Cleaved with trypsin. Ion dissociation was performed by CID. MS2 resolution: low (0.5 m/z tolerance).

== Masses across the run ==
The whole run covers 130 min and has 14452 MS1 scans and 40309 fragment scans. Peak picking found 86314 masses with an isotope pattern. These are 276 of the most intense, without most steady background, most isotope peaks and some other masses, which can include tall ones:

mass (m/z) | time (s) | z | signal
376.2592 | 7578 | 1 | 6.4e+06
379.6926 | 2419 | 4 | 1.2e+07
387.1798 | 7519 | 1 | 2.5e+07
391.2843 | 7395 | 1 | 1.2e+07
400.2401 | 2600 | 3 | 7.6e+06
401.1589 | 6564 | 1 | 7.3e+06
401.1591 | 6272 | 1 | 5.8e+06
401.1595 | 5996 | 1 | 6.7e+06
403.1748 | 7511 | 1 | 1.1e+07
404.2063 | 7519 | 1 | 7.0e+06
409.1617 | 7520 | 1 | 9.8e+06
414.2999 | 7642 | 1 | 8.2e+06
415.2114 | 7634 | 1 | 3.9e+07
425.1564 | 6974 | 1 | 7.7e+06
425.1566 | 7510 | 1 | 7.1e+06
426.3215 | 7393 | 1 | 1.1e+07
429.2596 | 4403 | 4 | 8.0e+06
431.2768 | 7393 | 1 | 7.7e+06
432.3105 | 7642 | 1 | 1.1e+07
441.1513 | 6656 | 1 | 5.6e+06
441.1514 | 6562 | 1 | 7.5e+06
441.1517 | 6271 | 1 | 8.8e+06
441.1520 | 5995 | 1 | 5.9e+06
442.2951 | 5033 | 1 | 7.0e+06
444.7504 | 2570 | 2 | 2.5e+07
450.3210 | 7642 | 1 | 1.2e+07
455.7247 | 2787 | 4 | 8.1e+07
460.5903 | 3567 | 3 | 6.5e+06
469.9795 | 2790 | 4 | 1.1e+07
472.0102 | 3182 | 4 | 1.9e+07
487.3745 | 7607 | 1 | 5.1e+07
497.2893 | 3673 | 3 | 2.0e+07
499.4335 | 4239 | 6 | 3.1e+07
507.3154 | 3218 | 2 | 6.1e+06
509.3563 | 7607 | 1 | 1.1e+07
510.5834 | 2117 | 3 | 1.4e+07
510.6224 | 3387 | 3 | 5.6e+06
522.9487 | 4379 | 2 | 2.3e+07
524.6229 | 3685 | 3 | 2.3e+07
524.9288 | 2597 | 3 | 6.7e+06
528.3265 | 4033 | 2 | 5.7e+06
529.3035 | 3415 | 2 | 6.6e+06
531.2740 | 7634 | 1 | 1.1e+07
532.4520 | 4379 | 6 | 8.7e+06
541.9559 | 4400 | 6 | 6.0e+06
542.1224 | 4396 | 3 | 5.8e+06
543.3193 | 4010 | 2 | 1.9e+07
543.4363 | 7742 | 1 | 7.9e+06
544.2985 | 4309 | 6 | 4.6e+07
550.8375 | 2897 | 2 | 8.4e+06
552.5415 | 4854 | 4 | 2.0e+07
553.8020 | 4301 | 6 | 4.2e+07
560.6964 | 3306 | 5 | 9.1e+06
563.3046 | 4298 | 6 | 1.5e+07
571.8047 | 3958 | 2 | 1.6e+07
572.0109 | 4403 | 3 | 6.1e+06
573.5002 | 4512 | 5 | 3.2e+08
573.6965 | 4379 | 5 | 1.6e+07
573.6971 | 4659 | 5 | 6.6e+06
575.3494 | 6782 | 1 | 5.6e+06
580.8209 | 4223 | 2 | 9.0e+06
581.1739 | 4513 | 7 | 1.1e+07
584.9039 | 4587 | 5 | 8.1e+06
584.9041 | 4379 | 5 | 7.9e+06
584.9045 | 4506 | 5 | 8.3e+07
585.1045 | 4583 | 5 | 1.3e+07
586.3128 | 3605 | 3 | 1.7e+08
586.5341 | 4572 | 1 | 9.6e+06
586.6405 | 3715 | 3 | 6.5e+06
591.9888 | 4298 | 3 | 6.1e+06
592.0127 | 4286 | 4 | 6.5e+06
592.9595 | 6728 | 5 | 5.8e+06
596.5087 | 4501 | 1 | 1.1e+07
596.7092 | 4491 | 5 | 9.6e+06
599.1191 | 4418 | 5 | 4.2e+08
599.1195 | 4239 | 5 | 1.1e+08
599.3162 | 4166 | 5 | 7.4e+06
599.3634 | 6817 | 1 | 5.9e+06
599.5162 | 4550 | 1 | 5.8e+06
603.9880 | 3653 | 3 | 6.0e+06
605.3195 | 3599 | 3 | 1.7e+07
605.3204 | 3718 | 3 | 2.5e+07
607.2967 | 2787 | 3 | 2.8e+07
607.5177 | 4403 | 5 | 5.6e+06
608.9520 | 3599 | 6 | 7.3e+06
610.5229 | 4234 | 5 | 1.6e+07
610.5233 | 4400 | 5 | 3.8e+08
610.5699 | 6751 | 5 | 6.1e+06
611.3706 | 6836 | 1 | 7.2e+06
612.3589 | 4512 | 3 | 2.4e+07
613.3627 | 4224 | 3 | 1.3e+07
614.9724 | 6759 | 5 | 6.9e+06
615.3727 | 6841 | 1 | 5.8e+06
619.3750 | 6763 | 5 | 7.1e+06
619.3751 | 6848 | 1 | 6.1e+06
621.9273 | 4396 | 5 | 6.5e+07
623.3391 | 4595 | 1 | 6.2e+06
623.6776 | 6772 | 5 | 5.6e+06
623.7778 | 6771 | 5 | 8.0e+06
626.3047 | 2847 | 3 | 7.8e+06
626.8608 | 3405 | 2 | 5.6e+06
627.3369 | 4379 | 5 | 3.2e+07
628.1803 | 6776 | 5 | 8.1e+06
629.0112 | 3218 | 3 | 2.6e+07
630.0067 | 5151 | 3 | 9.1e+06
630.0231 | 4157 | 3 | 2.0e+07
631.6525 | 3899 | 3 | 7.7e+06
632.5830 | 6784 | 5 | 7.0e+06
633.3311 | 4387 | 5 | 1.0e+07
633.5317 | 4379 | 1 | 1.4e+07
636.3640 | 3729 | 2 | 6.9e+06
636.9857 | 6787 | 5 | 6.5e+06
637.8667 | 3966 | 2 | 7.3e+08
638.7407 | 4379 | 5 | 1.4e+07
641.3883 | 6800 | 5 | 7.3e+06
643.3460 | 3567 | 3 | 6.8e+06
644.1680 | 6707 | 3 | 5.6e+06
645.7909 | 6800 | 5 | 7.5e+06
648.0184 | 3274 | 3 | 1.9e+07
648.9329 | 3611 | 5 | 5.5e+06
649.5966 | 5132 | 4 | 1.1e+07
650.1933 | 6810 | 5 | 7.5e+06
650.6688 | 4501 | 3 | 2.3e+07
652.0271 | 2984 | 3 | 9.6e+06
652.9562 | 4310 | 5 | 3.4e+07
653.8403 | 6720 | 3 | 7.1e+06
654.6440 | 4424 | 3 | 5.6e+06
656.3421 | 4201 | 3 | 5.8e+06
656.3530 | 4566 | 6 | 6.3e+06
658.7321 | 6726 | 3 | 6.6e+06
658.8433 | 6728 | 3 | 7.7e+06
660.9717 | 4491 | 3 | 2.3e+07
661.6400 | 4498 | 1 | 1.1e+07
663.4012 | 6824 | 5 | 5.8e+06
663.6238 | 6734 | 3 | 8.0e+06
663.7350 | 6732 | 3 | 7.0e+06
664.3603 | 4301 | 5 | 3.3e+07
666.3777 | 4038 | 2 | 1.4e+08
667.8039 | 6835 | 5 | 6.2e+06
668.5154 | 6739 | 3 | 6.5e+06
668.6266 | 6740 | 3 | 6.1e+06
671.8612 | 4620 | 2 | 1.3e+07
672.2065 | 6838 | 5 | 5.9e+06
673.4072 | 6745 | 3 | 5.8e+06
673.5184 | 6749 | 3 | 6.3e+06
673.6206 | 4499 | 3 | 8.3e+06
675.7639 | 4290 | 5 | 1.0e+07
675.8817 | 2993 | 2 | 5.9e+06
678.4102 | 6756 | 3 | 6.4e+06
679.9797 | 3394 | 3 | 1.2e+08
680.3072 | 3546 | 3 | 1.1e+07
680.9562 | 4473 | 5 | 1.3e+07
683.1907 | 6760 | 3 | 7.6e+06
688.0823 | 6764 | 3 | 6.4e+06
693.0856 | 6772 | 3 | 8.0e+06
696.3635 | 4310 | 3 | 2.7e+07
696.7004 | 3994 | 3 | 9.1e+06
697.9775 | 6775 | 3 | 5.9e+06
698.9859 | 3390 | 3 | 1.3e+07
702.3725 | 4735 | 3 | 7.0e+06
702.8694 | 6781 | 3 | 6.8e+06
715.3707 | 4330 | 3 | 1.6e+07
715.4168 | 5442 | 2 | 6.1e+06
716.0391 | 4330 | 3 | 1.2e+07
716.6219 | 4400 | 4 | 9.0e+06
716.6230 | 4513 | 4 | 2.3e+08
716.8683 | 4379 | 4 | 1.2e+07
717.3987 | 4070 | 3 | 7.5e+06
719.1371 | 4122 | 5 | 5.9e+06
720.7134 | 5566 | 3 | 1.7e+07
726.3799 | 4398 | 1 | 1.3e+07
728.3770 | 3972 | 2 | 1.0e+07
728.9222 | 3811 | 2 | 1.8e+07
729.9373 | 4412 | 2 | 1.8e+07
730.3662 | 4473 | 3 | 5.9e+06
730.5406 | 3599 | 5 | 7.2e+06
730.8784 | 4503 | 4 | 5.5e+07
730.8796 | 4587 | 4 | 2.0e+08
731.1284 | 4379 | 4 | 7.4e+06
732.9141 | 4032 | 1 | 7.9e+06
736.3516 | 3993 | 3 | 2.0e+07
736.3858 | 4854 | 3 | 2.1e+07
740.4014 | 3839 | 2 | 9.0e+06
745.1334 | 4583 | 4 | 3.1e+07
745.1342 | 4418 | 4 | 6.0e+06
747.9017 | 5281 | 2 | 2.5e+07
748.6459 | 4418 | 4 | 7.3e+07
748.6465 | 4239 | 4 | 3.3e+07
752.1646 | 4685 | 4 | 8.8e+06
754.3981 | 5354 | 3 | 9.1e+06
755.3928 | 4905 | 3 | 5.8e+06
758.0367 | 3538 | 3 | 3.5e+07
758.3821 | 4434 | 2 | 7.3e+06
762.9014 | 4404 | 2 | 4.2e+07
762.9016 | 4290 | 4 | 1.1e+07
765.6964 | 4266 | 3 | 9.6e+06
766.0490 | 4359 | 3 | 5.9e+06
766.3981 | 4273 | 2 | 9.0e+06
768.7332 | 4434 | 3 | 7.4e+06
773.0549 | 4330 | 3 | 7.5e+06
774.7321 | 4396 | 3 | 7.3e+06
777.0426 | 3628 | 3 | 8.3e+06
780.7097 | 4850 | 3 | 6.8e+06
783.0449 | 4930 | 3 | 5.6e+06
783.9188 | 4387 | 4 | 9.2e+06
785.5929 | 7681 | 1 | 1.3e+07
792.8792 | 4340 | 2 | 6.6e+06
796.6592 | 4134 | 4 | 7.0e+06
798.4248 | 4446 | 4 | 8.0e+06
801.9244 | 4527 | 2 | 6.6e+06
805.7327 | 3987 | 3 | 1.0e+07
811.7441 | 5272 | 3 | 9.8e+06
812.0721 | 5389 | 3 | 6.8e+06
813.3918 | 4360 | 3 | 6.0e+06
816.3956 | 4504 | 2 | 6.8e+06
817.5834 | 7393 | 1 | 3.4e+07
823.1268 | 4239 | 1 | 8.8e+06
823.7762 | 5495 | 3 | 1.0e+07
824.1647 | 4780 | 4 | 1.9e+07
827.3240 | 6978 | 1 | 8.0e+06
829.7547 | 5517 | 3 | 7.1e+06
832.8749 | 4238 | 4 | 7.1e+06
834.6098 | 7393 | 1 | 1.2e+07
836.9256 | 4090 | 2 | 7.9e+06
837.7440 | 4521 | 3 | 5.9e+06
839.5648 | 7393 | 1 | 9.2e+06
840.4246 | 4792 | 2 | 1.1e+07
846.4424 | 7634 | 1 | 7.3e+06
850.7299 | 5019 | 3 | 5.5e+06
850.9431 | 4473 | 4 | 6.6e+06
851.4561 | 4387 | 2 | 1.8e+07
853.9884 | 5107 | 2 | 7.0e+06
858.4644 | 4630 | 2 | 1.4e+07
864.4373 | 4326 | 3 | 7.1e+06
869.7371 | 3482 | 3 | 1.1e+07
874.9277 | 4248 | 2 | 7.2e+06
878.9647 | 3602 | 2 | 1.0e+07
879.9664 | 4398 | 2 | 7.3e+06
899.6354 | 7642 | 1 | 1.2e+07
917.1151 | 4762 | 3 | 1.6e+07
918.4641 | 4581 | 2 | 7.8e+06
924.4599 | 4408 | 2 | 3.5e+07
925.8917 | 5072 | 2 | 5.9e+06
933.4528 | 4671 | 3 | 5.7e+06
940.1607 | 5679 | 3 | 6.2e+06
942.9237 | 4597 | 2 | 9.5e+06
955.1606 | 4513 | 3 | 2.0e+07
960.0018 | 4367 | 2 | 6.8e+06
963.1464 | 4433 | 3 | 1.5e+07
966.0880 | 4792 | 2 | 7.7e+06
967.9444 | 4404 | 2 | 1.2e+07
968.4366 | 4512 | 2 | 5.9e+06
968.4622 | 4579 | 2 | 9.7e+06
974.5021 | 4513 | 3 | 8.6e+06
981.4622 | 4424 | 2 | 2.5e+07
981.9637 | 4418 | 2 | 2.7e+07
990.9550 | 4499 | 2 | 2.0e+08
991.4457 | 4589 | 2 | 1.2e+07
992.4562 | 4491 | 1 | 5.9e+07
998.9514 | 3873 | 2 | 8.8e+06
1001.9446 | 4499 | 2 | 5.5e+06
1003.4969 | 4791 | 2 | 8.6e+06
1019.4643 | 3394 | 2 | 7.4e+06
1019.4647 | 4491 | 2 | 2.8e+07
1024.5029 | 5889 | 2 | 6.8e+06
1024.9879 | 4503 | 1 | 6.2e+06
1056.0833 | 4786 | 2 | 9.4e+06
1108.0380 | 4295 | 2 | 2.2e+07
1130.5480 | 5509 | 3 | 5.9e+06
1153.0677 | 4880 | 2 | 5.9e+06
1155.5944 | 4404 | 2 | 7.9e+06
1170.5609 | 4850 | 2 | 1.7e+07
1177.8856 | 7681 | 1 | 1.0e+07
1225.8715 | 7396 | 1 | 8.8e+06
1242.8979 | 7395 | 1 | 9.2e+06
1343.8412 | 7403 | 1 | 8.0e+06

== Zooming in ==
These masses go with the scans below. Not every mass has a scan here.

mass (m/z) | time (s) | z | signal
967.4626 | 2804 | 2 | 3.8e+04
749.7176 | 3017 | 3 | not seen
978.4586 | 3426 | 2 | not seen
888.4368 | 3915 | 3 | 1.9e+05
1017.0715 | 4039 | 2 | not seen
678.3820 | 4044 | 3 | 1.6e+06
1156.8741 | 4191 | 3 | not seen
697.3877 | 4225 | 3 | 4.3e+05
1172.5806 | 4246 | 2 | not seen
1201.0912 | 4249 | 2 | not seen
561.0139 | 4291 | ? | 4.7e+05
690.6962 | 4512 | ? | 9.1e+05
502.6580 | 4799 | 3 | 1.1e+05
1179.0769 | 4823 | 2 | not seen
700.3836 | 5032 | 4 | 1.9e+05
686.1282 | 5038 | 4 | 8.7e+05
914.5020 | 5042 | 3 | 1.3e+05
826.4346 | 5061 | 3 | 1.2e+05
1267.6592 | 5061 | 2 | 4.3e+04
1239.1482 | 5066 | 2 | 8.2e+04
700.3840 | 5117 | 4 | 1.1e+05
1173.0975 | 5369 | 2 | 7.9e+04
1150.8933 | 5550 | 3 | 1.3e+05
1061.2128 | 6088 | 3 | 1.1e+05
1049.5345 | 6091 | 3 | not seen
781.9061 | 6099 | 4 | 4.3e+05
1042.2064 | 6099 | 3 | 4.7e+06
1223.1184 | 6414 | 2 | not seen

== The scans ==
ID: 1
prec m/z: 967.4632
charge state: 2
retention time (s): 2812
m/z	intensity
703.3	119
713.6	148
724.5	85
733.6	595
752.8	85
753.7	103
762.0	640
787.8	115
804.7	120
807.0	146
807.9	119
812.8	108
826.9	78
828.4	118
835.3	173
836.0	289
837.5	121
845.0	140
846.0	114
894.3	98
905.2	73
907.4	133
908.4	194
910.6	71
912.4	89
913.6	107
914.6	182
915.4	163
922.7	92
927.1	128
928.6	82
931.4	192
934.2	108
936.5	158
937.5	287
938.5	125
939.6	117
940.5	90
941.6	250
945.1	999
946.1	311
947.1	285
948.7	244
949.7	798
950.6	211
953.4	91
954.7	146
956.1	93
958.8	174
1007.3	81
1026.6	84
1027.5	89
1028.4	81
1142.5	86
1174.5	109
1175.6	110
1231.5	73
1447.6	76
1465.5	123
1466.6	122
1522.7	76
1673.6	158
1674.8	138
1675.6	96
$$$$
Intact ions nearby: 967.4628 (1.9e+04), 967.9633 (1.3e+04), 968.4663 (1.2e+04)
Ranked matches:
1. TYFPHFDVSHGSAQVK[+57.0215]G	likely, 75%
Marked peaks: y7 703.3, y13^2 713.6, y14^2 762.0, b7 908.4, y9-NH3 910.6, b8 1007.3, y10 1026.6, b10 1231.5, y14 1522.7, b15 1673.6, b15+i 1674.8

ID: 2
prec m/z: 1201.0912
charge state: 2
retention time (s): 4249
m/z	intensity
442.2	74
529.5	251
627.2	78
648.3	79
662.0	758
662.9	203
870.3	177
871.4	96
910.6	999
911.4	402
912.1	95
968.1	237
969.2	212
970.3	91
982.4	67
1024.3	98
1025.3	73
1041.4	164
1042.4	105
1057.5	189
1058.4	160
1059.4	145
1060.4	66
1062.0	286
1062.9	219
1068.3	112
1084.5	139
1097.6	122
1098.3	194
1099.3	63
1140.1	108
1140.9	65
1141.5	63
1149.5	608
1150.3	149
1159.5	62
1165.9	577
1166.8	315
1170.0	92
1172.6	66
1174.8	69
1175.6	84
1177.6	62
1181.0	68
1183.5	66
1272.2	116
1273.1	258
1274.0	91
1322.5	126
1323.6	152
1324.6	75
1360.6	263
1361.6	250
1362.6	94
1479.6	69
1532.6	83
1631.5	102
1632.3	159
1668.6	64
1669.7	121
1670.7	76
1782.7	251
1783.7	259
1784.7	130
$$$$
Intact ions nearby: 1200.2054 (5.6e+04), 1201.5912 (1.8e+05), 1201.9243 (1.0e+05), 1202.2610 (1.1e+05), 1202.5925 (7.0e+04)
Ranked matches:
1. [+57.0215]-GANSSSGNPLVYLDVGADGQPLGR	unlikely, 35%
Marked peaks: y4 442.2, y6 627.2, y9 870.3, y9+i 871.4, y18-H2O^2 912.1, b11-NH3 1024.3, b11-NH3+i 1025.3, b11 1041.4, b11+i 1042.4, y11 1084.5, y13 1360.6, y13+i 1361.6, y16 1669.7, y16+i 1670.7

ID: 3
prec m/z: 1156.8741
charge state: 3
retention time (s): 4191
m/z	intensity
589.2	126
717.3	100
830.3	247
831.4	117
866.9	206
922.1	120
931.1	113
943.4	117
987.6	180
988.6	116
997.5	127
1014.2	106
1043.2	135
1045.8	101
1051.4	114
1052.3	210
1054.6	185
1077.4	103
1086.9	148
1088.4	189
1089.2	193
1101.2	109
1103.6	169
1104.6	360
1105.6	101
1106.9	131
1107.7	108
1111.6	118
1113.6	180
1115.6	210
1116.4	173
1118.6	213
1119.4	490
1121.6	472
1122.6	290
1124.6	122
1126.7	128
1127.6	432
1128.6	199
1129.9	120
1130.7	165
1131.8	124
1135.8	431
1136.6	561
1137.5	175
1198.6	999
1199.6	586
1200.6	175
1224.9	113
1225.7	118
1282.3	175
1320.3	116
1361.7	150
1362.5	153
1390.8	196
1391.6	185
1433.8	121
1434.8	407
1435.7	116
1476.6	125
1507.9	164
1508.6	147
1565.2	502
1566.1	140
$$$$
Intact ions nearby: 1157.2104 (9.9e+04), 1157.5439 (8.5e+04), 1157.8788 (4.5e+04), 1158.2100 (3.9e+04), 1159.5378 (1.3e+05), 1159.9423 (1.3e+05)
Ranked matches:
1. NPENFSGC[+57.0215]DFAQQIQKENYPSAILQAQAGDK	confident, 99%
Marked peaks: y6 589.2, y7 717.3, y8 830.3, y8+i 831.4, y16^2 866.9, y17^2 931.1, y9 943.4, y18^2 987.6, b17^2 or y10-NH3 997.5, y19^2 1051.4, b18^2 1054.6, y20^2 1115.6, b19^2 1135.8, y12 1198.6, y12+i 1199.6, y22^2 1224.9, y23^2 1282.3, b23^2 1320.3, y13 1361.7, y24^2 1362.5, y25^2 1390.8, b26^2 1476.6, y27^2 1507.9, y28^2 1565.2

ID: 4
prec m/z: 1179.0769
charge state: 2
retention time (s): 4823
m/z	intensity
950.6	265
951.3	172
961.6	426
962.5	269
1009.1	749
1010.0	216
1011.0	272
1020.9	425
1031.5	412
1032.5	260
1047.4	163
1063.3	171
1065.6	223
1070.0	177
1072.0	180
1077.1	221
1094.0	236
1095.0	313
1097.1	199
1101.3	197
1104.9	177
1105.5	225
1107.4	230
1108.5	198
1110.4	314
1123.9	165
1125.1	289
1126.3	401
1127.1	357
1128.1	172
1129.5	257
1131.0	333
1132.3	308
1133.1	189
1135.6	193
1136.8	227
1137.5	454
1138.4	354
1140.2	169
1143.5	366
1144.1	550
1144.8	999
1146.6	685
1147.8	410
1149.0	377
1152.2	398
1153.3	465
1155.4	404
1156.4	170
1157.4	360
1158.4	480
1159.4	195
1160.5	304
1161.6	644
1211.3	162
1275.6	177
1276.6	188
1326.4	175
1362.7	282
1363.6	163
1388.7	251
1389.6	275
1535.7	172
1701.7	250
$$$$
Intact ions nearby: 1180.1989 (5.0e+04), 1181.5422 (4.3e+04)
Ranked matches:
1. TTSSETNTFLEDPEFADIVLK	probable, 90%
Marked peaks: b9-H2O 951.3, y9 1031.5, y9+i 1032.5, y10 1146.6, y10+i 1147.8, b11 1211.3, y11 1275.6, y12 1388.7, y13 1535.7

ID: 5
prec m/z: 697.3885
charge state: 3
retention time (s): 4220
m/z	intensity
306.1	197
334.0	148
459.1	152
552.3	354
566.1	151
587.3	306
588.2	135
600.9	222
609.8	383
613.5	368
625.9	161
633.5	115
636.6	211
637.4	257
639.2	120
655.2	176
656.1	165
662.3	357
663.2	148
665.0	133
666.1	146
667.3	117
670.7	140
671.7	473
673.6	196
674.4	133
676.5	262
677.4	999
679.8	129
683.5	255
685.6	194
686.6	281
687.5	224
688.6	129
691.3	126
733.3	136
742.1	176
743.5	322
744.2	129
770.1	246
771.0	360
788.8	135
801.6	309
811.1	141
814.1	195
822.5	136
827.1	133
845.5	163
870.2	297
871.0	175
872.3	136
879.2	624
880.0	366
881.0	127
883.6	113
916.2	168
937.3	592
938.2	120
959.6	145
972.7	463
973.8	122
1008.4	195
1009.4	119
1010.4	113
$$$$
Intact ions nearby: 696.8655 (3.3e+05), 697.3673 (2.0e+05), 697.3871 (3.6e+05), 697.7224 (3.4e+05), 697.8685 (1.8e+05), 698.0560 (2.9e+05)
Ranked matches:
1. [+57.0215]-YLLAEKENLSATLQQLAK	likely, 65%
Marked peaks: a2 306.1, y4 459.1, y5 587.3, y5+i 588.2, b10^2 609.8, b13-H2O^2 743.5, y7 801.6, y15^2 822.5, y16^2 879.2, b16^2 937.3, y9 959.6, b17^2 972.7

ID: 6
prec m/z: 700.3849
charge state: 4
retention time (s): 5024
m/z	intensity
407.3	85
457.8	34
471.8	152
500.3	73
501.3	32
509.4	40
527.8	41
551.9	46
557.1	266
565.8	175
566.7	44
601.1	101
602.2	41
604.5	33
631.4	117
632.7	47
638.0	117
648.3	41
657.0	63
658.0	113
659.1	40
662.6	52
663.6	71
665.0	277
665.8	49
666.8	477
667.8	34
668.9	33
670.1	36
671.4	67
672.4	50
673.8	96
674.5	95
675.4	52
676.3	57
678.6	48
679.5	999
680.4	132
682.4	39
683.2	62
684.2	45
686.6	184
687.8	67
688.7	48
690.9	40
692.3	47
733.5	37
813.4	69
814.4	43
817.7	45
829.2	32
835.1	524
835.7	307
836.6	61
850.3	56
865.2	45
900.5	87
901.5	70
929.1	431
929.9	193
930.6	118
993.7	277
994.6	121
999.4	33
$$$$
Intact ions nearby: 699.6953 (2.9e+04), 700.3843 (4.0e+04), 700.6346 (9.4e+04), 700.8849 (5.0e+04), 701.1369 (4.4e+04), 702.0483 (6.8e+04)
Ranked matches:
1. SRDIEVLEGMPLFAE[+57.0215]LSGNLVPVKK	unlikely, 35%
Marked peaks: b7^2 407.3, y15^3 or b10-H2O^2 557.1, b10^2 565.8, b5 or y16^3 601.1, b6-H2O 682.4, b7 813.4, b7+i 814.4, y15^2 835.1, y16^2 900.5, y17^2 929.1, y18^2 993.7, b9 999.4

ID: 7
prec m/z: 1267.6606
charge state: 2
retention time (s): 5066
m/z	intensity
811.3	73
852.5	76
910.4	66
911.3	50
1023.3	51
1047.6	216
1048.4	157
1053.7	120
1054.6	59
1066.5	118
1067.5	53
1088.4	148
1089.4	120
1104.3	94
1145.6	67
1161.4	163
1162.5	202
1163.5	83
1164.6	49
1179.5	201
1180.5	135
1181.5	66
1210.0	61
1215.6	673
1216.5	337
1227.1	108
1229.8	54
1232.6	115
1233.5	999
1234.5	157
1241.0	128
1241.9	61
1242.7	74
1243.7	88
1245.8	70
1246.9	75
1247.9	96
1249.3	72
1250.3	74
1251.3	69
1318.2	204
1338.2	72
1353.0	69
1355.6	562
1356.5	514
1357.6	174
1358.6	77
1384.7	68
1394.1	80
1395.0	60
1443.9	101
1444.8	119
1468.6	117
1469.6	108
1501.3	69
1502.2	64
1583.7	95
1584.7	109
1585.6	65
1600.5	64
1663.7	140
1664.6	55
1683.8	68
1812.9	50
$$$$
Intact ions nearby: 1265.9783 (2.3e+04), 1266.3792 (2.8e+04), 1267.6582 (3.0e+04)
Ranked matches:
1. [+57.0215]-GVNLPNAEVDLPGLSEQDLLDLR	unlikely, 35%
Marked peaks: y19^2 1047.6, b10 1066.5, b10+i 1067.5, y9 1088.4, y9+i 1089.4, b11-H2O or y21^2 1161.4, b11-NH3 1162.5, b11-NH3+i 1163.5, b11 1179.5, b11+i 1180.5, y12 1355.6, y12+i 1356.5, y13 1468.6, y13+i 1469.6, y14 1583.7, y14+i 1584.7

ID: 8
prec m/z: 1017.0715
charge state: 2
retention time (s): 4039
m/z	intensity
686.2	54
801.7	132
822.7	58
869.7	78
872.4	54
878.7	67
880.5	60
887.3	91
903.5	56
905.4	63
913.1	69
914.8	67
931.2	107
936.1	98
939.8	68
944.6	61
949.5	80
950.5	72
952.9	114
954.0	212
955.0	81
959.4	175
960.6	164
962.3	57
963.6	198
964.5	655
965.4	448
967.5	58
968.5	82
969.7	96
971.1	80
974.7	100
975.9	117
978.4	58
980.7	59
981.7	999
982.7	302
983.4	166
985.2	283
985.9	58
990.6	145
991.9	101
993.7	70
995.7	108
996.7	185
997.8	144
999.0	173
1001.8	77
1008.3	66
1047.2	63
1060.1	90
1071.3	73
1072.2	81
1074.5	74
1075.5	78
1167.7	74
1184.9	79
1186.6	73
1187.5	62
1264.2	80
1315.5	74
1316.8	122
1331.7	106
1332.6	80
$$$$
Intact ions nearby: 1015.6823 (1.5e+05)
Ranked matches:
1. YLLAEKENLSATLQQLAK	probable, 90%
Marked peaks: y7 801.7, y8 872.4, b8-NH3 944.6, y9 959.4, b9 1074.5, y11 1186.6, y11+i 1187.5

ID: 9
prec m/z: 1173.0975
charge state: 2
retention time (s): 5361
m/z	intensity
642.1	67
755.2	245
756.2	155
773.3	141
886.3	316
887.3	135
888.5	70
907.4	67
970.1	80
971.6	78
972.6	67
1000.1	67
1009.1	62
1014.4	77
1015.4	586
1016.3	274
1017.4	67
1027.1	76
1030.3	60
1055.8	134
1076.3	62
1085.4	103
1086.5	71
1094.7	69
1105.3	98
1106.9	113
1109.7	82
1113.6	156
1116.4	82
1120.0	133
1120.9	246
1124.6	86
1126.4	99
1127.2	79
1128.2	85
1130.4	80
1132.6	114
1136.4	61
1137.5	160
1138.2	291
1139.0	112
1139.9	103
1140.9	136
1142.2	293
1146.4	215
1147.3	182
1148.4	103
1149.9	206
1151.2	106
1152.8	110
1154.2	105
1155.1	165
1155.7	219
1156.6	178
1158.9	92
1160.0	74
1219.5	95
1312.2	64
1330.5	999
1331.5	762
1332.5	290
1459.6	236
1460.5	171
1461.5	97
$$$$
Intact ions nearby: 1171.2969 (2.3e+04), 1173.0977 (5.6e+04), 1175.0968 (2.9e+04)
Ranked matches:
1. [+57.0215]-LLC[+57.0215]ESLLEPGC[+57.0215]QLESLWIK	unlikely, 35%
Marked peaks: b5-H2O 642.1, b6-H2O 755.2, b6-H2O+i 756.2, b6 773.3, b7 886.3, b7+i 887.3, b8 1015.4, y11 1330.5, y11+i 1331.5, y12 1459.6, y12+i 1460.5

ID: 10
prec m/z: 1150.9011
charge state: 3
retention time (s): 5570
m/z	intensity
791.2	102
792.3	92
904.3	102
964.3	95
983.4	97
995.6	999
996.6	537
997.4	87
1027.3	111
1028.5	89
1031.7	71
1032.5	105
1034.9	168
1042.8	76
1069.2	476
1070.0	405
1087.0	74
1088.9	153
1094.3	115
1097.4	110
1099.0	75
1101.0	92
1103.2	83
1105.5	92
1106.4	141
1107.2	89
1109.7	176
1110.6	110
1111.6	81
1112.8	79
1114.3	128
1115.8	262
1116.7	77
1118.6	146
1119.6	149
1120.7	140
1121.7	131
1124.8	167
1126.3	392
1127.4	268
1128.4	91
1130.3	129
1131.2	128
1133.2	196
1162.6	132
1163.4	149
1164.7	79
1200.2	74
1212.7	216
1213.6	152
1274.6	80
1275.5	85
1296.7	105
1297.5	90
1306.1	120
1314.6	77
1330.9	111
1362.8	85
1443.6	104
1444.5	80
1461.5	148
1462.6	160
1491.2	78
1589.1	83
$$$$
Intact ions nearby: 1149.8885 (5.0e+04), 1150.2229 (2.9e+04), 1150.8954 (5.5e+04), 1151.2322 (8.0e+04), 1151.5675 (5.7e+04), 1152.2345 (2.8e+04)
Ranked matches:
1. IWDVNVNSVVSTFPM[+15.9949]GSNVLDQQLGC[+57.0215]LWQK	probable, 90%
Marked peaks: y6 791.2, y7 904.3, y17^2 995.6, b9 1027.3, b9+i 1028.5, y8 1032.5, y18^2 1069.2, y19^2 1119.6, b10 1126.3, b10+i 1127.4, y21^2 1212.7, b23^2 1274.6, y10 1275.5, b12 1314.6, b24^2 1330.9, y24^2 1362.8, b13-H2O 1443.6, b13-H2O+i 1444.5, b13 1461.5, b13+i 1462.6

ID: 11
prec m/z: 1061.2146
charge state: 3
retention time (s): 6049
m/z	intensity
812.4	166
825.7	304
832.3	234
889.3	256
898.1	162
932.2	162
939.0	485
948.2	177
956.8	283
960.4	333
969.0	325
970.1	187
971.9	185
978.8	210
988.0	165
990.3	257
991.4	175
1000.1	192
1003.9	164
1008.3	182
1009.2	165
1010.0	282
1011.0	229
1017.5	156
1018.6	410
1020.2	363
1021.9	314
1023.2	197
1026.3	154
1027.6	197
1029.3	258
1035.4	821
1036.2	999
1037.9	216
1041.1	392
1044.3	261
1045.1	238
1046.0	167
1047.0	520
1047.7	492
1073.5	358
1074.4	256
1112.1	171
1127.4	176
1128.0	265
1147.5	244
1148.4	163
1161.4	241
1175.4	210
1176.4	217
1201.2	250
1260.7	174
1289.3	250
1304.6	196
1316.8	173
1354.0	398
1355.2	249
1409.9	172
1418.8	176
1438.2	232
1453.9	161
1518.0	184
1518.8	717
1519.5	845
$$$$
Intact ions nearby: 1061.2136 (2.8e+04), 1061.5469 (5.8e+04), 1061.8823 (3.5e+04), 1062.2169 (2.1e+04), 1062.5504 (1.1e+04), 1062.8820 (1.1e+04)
Ranked matches:
1. [+57.0215]-IQLLEEELDRAQEQLATALQNLEEAEK	unlikely, 10%
2. IQLLE[+57.0215]EELDRAQEQLATALQNLEEAEK	unlikely, 5%
3. IQLLEE[+57.0215]ELDRAQEQLATALQNLEEAEK	unlikely, 5%
4. IQLLEEE[+57.0215]LDRAQEQLATALQNLEEAEK	unlikely, 5%
These differ only in where the modification sits.
Marked peaks for the first candidate: y7 832.3, y8 960.4, b16^2 969.0, y18^2 1021.9, y9 1073.5, y9+i 1074.4, b22^2 1289.3, y12 1316.8, b23^2 1354.0, b25^2 1453.9

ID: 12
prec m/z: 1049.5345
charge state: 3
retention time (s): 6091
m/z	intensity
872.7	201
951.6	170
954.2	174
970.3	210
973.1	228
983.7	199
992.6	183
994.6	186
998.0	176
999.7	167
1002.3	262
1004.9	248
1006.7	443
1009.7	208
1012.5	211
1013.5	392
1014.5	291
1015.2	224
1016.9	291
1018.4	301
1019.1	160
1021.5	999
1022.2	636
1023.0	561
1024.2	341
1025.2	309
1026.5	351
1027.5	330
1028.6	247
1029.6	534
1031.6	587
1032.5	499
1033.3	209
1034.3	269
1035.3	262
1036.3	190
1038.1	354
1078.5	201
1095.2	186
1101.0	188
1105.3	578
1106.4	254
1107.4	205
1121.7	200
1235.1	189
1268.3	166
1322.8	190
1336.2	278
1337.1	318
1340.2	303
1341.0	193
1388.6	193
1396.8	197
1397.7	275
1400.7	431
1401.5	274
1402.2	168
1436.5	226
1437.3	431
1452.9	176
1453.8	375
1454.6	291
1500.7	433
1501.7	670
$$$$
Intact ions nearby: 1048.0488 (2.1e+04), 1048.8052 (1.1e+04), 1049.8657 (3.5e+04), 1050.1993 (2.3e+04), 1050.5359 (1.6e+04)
Ranked matches:
1. IQLLEEELDRAQEQLATALQNLEEAEK, carrying a sodium ion in place of a proton (+21.982 Da) at an undetermined site	possible, 40%
Marked peaks: b18^2 1026.5, b23^2 1336.2, y23^2 1340.2, y24^2 1396.8, b24^2 1400.7, b25^2 1436.5, b26^2 1500.7

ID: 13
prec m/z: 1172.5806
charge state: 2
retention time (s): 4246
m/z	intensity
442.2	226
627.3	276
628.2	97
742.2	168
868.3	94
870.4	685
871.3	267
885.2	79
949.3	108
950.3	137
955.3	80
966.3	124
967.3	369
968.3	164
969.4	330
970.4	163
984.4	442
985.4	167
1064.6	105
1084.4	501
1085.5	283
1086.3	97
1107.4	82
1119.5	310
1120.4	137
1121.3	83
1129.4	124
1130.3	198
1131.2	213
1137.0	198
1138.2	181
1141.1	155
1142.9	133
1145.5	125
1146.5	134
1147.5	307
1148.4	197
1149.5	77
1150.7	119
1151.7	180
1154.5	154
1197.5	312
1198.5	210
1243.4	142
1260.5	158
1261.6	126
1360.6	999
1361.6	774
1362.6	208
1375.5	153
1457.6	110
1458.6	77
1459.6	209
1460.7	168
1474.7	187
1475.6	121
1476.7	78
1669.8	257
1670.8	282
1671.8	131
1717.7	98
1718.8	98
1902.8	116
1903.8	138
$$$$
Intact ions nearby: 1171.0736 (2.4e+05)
Ranked matches:
1. GANSSSGNPLVYLDVGADGQPLGR	probable, 90%
Marked peaks: y4 442.2, y6 627.3, y6+i 628.2, y7 742.2, b10-NH3 868.3, y9 870.4, y9+i 871.3, b10 885.2, b11-H2O 966.3, b11-NH3 967.3, b11-NH3+i 968.3, y10 969.4, y10+i 970.4, b11 984.4, b11+i 985.4, y11 1084.4, y11+i 1085.5, b12-H2O 1129.4, b12 1147.5, b12+i 1148.4, y12 1197.5, y12+i 1198.5, b13 1260.5, b13+i 1261.6, y13 1360.6, y13+i 1361.6, b14 1375.5, b15-NH3 1457.6, b15-NH3+i 1458.6, y14 1459.6, y14+i 1460.7, b15 1474.7, b15+i 1475.6, y16 1669.8, y16+i 1670.8, b18 1717.7, b18+i 1718.8, b20 1902.8, b20+i 1903.8

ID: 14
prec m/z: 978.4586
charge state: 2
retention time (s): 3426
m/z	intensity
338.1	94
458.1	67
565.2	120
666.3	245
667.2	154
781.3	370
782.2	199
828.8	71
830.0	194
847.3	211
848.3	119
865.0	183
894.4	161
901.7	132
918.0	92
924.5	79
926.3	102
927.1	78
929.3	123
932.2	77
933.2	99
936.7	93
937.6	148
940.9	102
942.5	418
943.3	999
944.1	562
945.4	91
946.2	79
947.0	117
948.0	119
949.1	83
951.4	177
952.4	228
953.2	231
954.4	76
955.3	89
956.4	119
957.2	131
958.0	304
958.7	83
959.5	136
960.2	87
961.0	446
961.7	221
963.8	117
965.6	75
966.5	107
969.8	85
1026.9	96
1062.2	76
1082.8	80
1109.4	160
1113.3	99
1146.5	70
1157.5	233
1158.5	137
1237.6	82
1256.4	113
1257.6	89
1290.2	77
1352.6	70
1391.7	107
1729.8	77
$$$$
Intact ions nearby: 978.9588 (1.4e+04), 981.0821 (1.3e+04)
Ranked matches:
1. [+57.0215]-AVDDFNQQSLDTNLYR	likely, 70%
Marked peaks: y2 338.1, b4 458.1, y4 565.2, y5 666.3, y6 781.3, y6+i 782.2, b7 847.3, b7+i 848.3, y14^2 865.0, y7 894.4, b9 1062.2, y9 1109.4, b10-H2O 1157.5, y10 1237.6, b12 1391.7

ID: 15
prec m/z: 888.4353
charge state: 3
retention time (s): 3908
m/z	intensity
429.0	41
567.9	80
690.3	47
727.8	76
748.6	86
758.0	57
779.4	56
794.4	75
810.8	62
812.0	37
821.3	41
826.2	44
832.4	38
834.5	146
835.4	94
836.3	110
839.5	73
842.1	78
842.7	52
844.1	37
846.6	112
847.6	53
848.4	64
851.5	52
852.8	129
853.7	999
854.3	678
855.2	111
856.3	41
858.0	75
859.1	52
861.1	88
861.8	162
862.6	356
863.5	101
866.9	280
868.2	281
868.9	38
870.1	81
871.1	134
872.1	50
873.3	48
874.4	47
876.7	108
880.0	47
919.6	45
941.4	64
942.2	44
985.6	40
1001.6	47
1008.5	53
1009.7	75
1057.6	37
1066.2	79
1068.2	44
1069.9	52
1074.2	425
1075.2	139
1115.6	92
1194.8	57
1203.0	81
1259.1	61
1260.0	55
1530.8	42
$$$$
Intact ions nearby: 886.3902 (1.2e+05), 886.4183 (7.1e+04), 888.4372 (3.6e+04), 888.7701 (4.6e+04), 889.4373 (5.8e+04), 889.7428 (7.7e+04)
Ranked matches:
1. [+57.0215]-LQRELEDATETADAMNREVSSLK	unlikely, 25%
2. LQRELE[+57.0215]DATETADAMNREVSSLK	unlikely, 5%
3. LQRE[+57.0215]LEDATETADAMNREVSSLK	unlikely, 5%
These differ only in where the modification sits.
Marked peaks for the first candidate: y10^2 567.9, y16^2 861.8, y17^2 919.6, b7 941.4, b17^2 1001.6, b18^2 1066.2, b19^2 1115.6, b21^2 1203.0, b22^2 1259.1

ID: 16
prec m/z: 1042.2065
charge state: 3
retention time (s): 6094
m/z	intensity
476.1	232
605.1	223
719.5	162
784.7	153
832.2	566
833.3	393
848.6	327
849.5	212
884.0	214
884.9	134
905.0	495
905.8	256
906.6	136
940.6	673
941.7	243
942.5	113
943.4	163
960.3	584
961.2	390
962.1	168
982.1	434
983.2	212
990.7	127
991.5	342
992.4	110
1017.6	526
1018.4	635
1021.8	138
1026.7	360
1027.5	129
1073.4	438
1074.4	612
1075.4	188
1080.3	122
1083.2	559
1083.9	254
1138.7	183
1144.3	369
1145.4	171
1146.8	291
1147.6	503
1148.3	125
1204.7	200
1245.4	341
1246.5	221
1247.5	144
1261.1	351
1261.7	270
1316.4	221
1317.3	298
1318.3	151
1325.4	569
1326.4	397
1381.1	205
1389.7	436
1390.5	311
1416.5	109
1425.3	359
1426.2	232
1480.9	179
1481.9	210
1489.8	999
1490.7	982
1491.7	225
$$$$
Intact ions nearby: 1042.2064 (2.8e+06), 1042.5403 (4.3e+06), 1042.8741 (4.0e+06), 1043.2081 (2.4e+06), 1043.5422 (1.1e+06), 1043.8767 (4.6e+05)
Ranked matches:
1. IQLLEEELDRAQEQLATALQNLEEAEK	confident, 99%
Marked peaks: y4 476.1, y5 605.1, b13^2 784.7, y7 832.2, y7+i 833.3, b14^2 848.6, b15^2 905.0, b16^2 940.6, y17^2 943.4, y8 960.3, y8+i 961.2, b17^2 991.5, y18^2 1021.8, b18^2 1026.7, y9 1073.4, b19^2 or b9 1083.2, y10 1144.3, y10+i 1145.4, b20^2 1147.6, y11 1245.4, y11+i 1246.5, b22^2 1261.1, y12 1316.4, b23^2 1325.4, b24^2 1389.7, b25^2 1425.3, b26^2 1489.8

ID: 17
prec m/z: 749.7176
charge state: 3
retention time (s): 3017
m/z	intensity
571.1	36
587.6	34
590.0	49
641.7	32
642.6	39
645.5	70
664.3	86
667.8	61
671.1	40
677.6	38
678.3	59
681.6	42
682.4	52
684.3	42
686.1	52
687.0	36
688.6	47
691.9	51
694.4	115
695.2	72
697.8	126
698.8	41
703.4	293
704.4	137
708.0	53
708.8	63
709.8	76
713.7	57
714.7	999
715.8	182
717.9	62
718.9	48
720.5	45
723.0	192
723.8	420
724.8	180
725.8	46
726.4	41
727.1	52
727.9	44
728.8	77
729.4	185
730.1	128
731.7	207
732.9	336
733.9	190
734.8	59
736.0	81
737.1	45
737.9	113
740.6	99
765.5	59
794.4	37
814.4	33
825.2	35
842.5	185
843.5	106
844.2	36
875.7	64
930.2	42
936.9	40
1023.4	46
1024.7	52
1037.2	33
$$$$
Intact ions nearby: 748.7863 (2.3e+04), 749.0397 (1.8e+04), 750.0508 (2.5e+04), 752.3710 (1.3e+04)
Ranked matches:
1. [+57.0215]-RLLSDSLPPSTGTFQEAQSR	unlikely, 30%
Marked peaks: y13-H2O^2 694.4, y13^2 703.4, b6 729.4, b7 842.5, b7+i 843.5, y9 1023.4

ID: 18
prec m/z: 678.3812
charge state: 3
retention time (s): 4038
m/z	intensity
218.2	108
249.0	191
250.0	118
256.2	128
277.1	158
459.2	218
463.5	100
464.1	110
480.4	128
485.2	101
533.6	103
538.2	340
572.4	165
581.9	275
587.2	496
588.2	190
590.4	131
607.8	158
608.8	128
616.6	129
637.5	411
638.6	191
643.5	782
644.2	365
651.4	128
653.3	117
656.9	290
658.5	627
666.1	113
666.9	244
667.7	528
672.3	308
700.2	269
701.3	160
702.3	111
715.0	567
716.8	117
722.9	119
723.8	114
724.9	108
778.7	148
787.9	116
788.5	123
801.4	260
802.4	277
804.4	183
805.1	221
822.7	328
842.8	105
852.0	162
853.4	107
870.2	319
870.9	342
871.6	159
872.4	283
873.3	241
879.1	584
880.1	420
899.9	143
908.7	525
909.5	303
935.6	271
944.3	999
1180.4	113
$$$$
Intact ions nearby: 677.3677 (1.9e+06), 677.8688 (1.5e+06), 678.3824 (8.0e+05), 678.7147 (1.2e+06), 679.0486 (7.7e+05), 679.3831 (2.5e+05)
Ranked matches:
1. YLLAEKENLSATLQQLAK	confident, 99%
Marked peaks: y2 218.2, a2 249.0, b2 277.1, y4 459.2, y9^2 480.4, b9^2 538.2, y5 587.2, y5+i 588.2, b5 590.4, b11-H2O^2 607.8, b11^2 616.6, y12^2 658.5, b12^2 667.7, p-H2O^3 672.3, y6 700.2, y6+i 701.3, b13-H2O^2 715.0, b14^2 787.9, y7 801.4, y15^2 822.7, b15^2 852.0, y8 872.4, y16^2 879.1, b16^2 908.7, y17^2 935.6, b17^2 or b8-NH3 944.3

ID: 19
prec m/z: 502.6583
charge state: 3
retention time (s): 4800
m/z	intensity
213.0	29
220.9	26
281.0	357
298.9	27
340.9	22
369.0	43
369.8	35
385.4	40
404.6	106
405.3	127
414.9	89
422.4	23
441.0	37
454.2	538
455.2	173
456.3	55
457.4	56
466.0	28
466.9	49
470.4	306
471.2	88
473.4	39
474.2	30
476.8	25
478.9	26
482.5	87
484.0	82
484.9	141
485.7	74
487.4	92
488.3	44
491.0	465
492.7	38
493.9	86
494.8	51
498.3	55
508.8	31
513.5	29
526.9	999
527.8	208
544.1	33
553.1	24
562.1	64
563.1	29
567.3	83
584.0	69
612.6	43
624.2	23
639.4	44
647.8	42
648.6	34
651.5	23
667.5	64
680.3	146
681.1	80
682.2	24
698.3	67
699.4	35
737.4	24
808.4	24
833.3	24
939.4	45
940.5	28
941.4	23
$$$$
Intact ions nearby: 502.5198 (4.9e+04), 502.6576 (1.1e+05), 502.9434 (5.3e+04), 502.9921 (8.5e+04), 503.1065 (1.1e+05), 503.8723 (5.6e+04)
Ranked matches:
1. RILGLLAAMLPPIK	possible, 50%
2. RILGLLAAMLPPLK	possible, 50%
I/L variants: identical fragment masses.
Marked peaks for the first candidate: y7^2 385.4, b8^2 404.6, y4 454.2, y4+i 455.2, b9^2 470.4, b10^2 526.9, y5 567.3, b13^2 or y6-H2O 680.3, y6 698.3, y6+i 699.4, b7 737.4, b8 808.4, b9 939.4, b9+i 940.5

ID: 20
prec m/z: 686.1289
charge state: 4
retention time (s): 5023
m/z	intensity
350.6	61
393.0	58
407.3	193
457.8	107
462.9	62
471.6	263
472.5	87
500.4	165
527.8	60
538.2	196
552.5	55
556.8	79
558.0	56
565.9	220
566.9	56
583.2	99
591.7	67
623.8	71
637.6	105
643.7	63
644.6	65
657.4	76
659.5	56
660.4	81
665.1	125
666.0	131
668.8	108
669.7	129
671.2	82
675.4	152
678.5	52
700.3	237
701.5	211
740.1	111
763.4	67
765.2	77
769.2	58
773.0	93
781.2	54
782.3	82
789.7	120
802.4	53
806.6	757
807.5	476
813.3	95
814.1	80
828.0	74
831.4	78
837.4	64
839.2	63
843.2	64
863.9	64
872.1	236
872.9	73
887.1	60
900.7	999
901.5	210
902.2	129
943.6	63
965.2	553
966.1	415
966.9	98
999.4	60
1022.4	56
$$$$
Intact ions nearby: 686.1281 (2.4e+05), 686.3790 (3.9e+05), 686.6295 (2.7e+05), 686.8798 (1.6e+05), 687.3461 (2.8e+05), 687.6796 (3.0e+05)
Ranked matches:
1. SRDIEVLEGMPLFAELSGNLVPVKK	probable, 90%
Marked peaks: b7^2 407.3, b9^2 500.4, y15^3 538.2, y5-H2O 552.5, b10^2 565.9, b5-H2O 583.2, b12^2 671.2, b6 700.3, y15^2 806.6, b7 813.3, y16^2 872.1, y17^2 900.7, y18^2 965.2, b9 999.4

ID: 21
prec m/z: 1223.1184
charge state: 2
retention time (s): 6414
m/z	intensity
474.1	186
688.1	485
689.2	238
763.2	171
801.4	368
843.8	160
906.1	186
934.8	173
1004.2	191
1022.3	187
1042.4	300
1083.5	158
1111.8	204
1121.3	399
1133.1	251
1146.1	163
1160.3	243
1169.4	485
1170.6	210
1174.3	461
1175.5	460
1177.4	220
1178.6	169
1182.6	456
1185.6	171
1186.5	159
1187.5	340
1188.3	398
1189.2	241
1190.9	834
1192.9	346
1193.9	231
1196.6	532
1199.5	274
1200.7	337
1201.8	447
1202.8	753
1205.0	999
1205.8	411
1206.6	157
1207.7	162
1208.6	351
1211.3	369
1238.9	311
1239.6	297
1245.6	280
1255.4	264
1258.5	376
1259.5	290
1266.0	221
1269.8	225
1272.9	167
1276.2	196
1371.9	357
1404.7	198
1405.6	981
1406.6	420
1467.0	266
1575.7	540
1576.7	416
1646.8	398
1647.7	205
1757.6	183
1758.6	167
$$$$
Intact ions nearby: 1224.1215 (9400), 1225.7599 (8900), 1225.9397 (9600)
Ranked matches:
1. SSAAMSTYAGIFTDQLLTLLRGE	probable, 90%
Marked peaks: y4 474.1, y6 688.1, y6+i 689.2, y7 801.4, b11-H2O 1022.3, y9 1042.4, b12-H2O 1169.4, b12-H2O+i 1170.6, b12 1187.5, y11 1258.5, y11+i 1259.5, y12 1405.6, y12+i 1406.6, y14 1575.7, y14+i 1576.7, y15 1646.8, y15+i 1647.7

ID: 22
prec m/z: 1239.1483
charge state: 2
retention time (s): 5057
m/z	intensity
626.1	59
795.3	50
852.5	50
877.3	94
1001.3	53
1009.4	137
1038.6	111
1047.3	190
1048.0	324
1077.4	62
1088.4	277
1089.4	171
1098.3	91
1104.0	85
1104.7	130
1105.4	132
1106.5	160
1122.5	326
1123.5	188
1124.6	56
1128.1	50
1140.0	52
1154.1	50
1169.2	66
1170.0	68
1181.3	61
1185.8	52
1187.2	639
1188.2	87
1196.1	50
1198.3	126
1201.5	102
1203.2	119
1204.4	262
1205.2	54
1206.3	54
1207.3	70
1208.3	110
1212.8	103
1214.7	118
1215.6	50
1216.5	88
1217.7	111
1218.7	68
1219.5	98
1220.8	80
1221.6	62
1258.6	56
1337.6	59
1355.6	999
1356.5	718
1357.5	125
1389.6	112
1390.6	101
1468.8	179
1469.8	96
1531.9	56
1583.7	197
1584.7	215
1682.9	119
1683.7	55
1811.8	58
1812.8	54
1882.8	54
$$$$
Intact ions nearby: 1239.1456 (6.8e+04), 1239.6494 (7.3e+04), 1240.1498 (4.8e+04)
Ranked matches:
1. GVNLPNAEVDLPGLSEQDLLDLR	confident, 99%
Marked peaks: b8 795.3, b9-NH3 877.3, y8 1001.3, b10 1009.4, y19-H2O^2 1038.6, y19^2 1048.0, y9 1088.4, y9+i 1089.4, y20^2 1104.0, b11-NH3 1105.4, b11 1122.5, b11+i 1123.5, y10 or b12-H2O 1201.5, b12 1219.5, y12-H2O 1337.6, y12 1355.6, y12+i 1356.5, b14 1389.6, b14+i 1390.6, y13 1468.8, y13+i 1469.8, y14 1583.7, y14+i 1584.7, y15 1682.9, y15+i 1683.7, y16 1811.8, y16+i 1812.8, y17 1882.8

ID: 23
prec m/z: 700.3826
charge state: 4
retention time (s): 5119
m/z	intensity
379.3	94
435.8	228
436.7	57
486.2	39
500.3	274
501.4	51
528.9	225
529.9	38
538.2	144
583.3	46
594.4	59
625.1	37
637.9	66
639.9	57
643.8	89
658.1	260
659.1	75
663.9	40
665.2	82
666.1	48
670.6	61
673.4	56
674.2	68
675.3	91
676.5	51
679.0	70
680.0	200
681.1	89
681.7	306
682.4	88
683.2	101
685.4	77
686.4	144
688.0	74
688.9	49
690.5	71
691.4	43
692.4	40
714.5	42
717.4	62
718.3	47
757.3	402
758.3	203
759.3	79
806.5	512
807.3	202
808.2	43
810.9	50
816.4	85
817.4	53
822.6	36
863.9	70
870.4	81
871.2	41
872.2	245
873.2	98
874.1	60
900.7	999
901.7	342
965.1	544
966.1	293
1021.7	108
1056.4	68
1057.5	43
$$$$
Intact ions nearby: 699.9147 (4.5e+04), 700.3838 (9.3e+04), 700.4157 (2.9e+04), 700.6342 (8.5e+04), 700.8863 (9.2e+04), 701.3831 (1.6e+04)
Ranked matches:
1. SRDIE[+57.0215]VLEGMPLFAELSGNLVPVKK	unlikely, 15%
2. [+57.0215]-SRDIEVLEGMPLFAELSGNLVPVKK	unlikely, 15%
These differ only in where the modification sits.
Marked peaks for the first candidate: b6^2 379.3, b7^2 435.8, b8^2 500.3, b9^2 528.9, y15^3 538.2, y18^3 643.8, b5 658.1, b5+i 659.1, y19^3 681.7, y6 683.2, b6 757.3, b6+i 758.3, y15^2 806.5, b7 870.4, y16^2 872.2, y17^2 900.7, y18^2 965.1, y19^2 1021.7, b9 1056.4, b9+i 1057.5

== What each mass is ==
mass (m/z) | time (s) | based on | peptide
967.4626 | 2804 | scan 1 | TYFPHFDVSHGSAQVK[+57.0215]G (uncertain)
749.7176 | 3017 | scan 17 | [+57.0215]-RLLSDSLPPSTGTFQEAQSR (only a guess)
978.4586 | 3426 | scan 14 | [+57.0215]-AVDDFNQQSLDTNLYR (uncertain)
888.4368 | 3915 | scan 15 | [+57.0215]-LQRELEDATETADAMNREVSSLK (only a guess)
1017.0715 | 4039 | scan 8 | YLLAEKENLSATLQQLAK
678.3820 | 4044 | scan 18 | YLLAEKENLSATLQQLAK
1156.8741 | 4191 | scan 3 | NPENFSGC[+57.0215]DFAQQIQKENYPSAILQAQAGDK
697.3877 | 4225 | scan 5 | [+57.0215]-YLLAEKENLSATLQQLAK (uncertain)
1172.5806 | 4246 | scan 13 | GANSSSGNPLVYLDVGADGQPLGR
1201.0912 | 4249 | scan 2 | [+57.0215]-GANSSSGNPLVYLDVGADGQPLGR (only a guess)
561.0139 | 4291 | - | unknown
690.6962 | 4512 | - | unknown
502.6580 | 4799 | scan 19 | RILGLLAAMLPPIK (I or L uncertain)
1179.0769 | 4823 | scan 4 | TTSSETNTFLEDPEFADIVLK
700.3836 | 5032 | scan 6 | SRDIEVLEGMPLFAE[+57.0215]LSGNLVPVKK (only a guess)
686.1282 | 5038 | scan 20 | SRDIEVLEGMPLFAELSGNLVPVKK
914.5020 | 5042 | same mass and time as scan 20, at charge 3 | SRDIEVLEGMPLFAELSGNLVPVKK
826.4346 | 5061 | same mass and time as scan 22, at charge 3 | GVNLPNAEVDLPGLSEQDLLDLR
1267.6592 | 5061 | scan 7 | [+57.0215]-GVNLPNAEVDLPGLSEQDLLDLR (only a guess)
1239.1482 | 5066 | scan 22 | GVNLPNAEVDLPGLSEQDLLDLR
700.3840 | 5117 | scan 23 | SRDIE[+57.0215]VLEGMPLFAELSGNLVPVKK (only a guess)
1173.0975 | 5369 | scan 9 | [+57.0215]-LLC[+57.0215]ESLLEPGC[+57.0215]QLESLWIK (only a guess)
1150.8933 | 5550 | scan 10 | IWDVNVNSVVSTFPM[+15.9949]GSNVLDQQLGC[+57.0215]LWQK
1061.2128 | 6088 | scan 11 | [+57.0215]-IQLLEEELDRAQEQLATALQNLEEAEK (only a guess)
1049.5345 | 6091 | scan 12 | IQLLEEELDRAQEQLATALQNLEEAEK and a sodium ion in place of a proton (+21.982 Da), position not fixed by the fragments (only a guess)
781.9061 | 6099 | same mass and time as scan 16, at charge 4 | IQLLEEELDRAQEQLATALQNLEEAEK
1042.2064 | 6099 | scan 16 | IQLLEEELDRAQEQLATALQNLEEAEK
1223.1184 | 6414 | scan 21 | SSAAMSTYAGIFTDQLLTLLRGE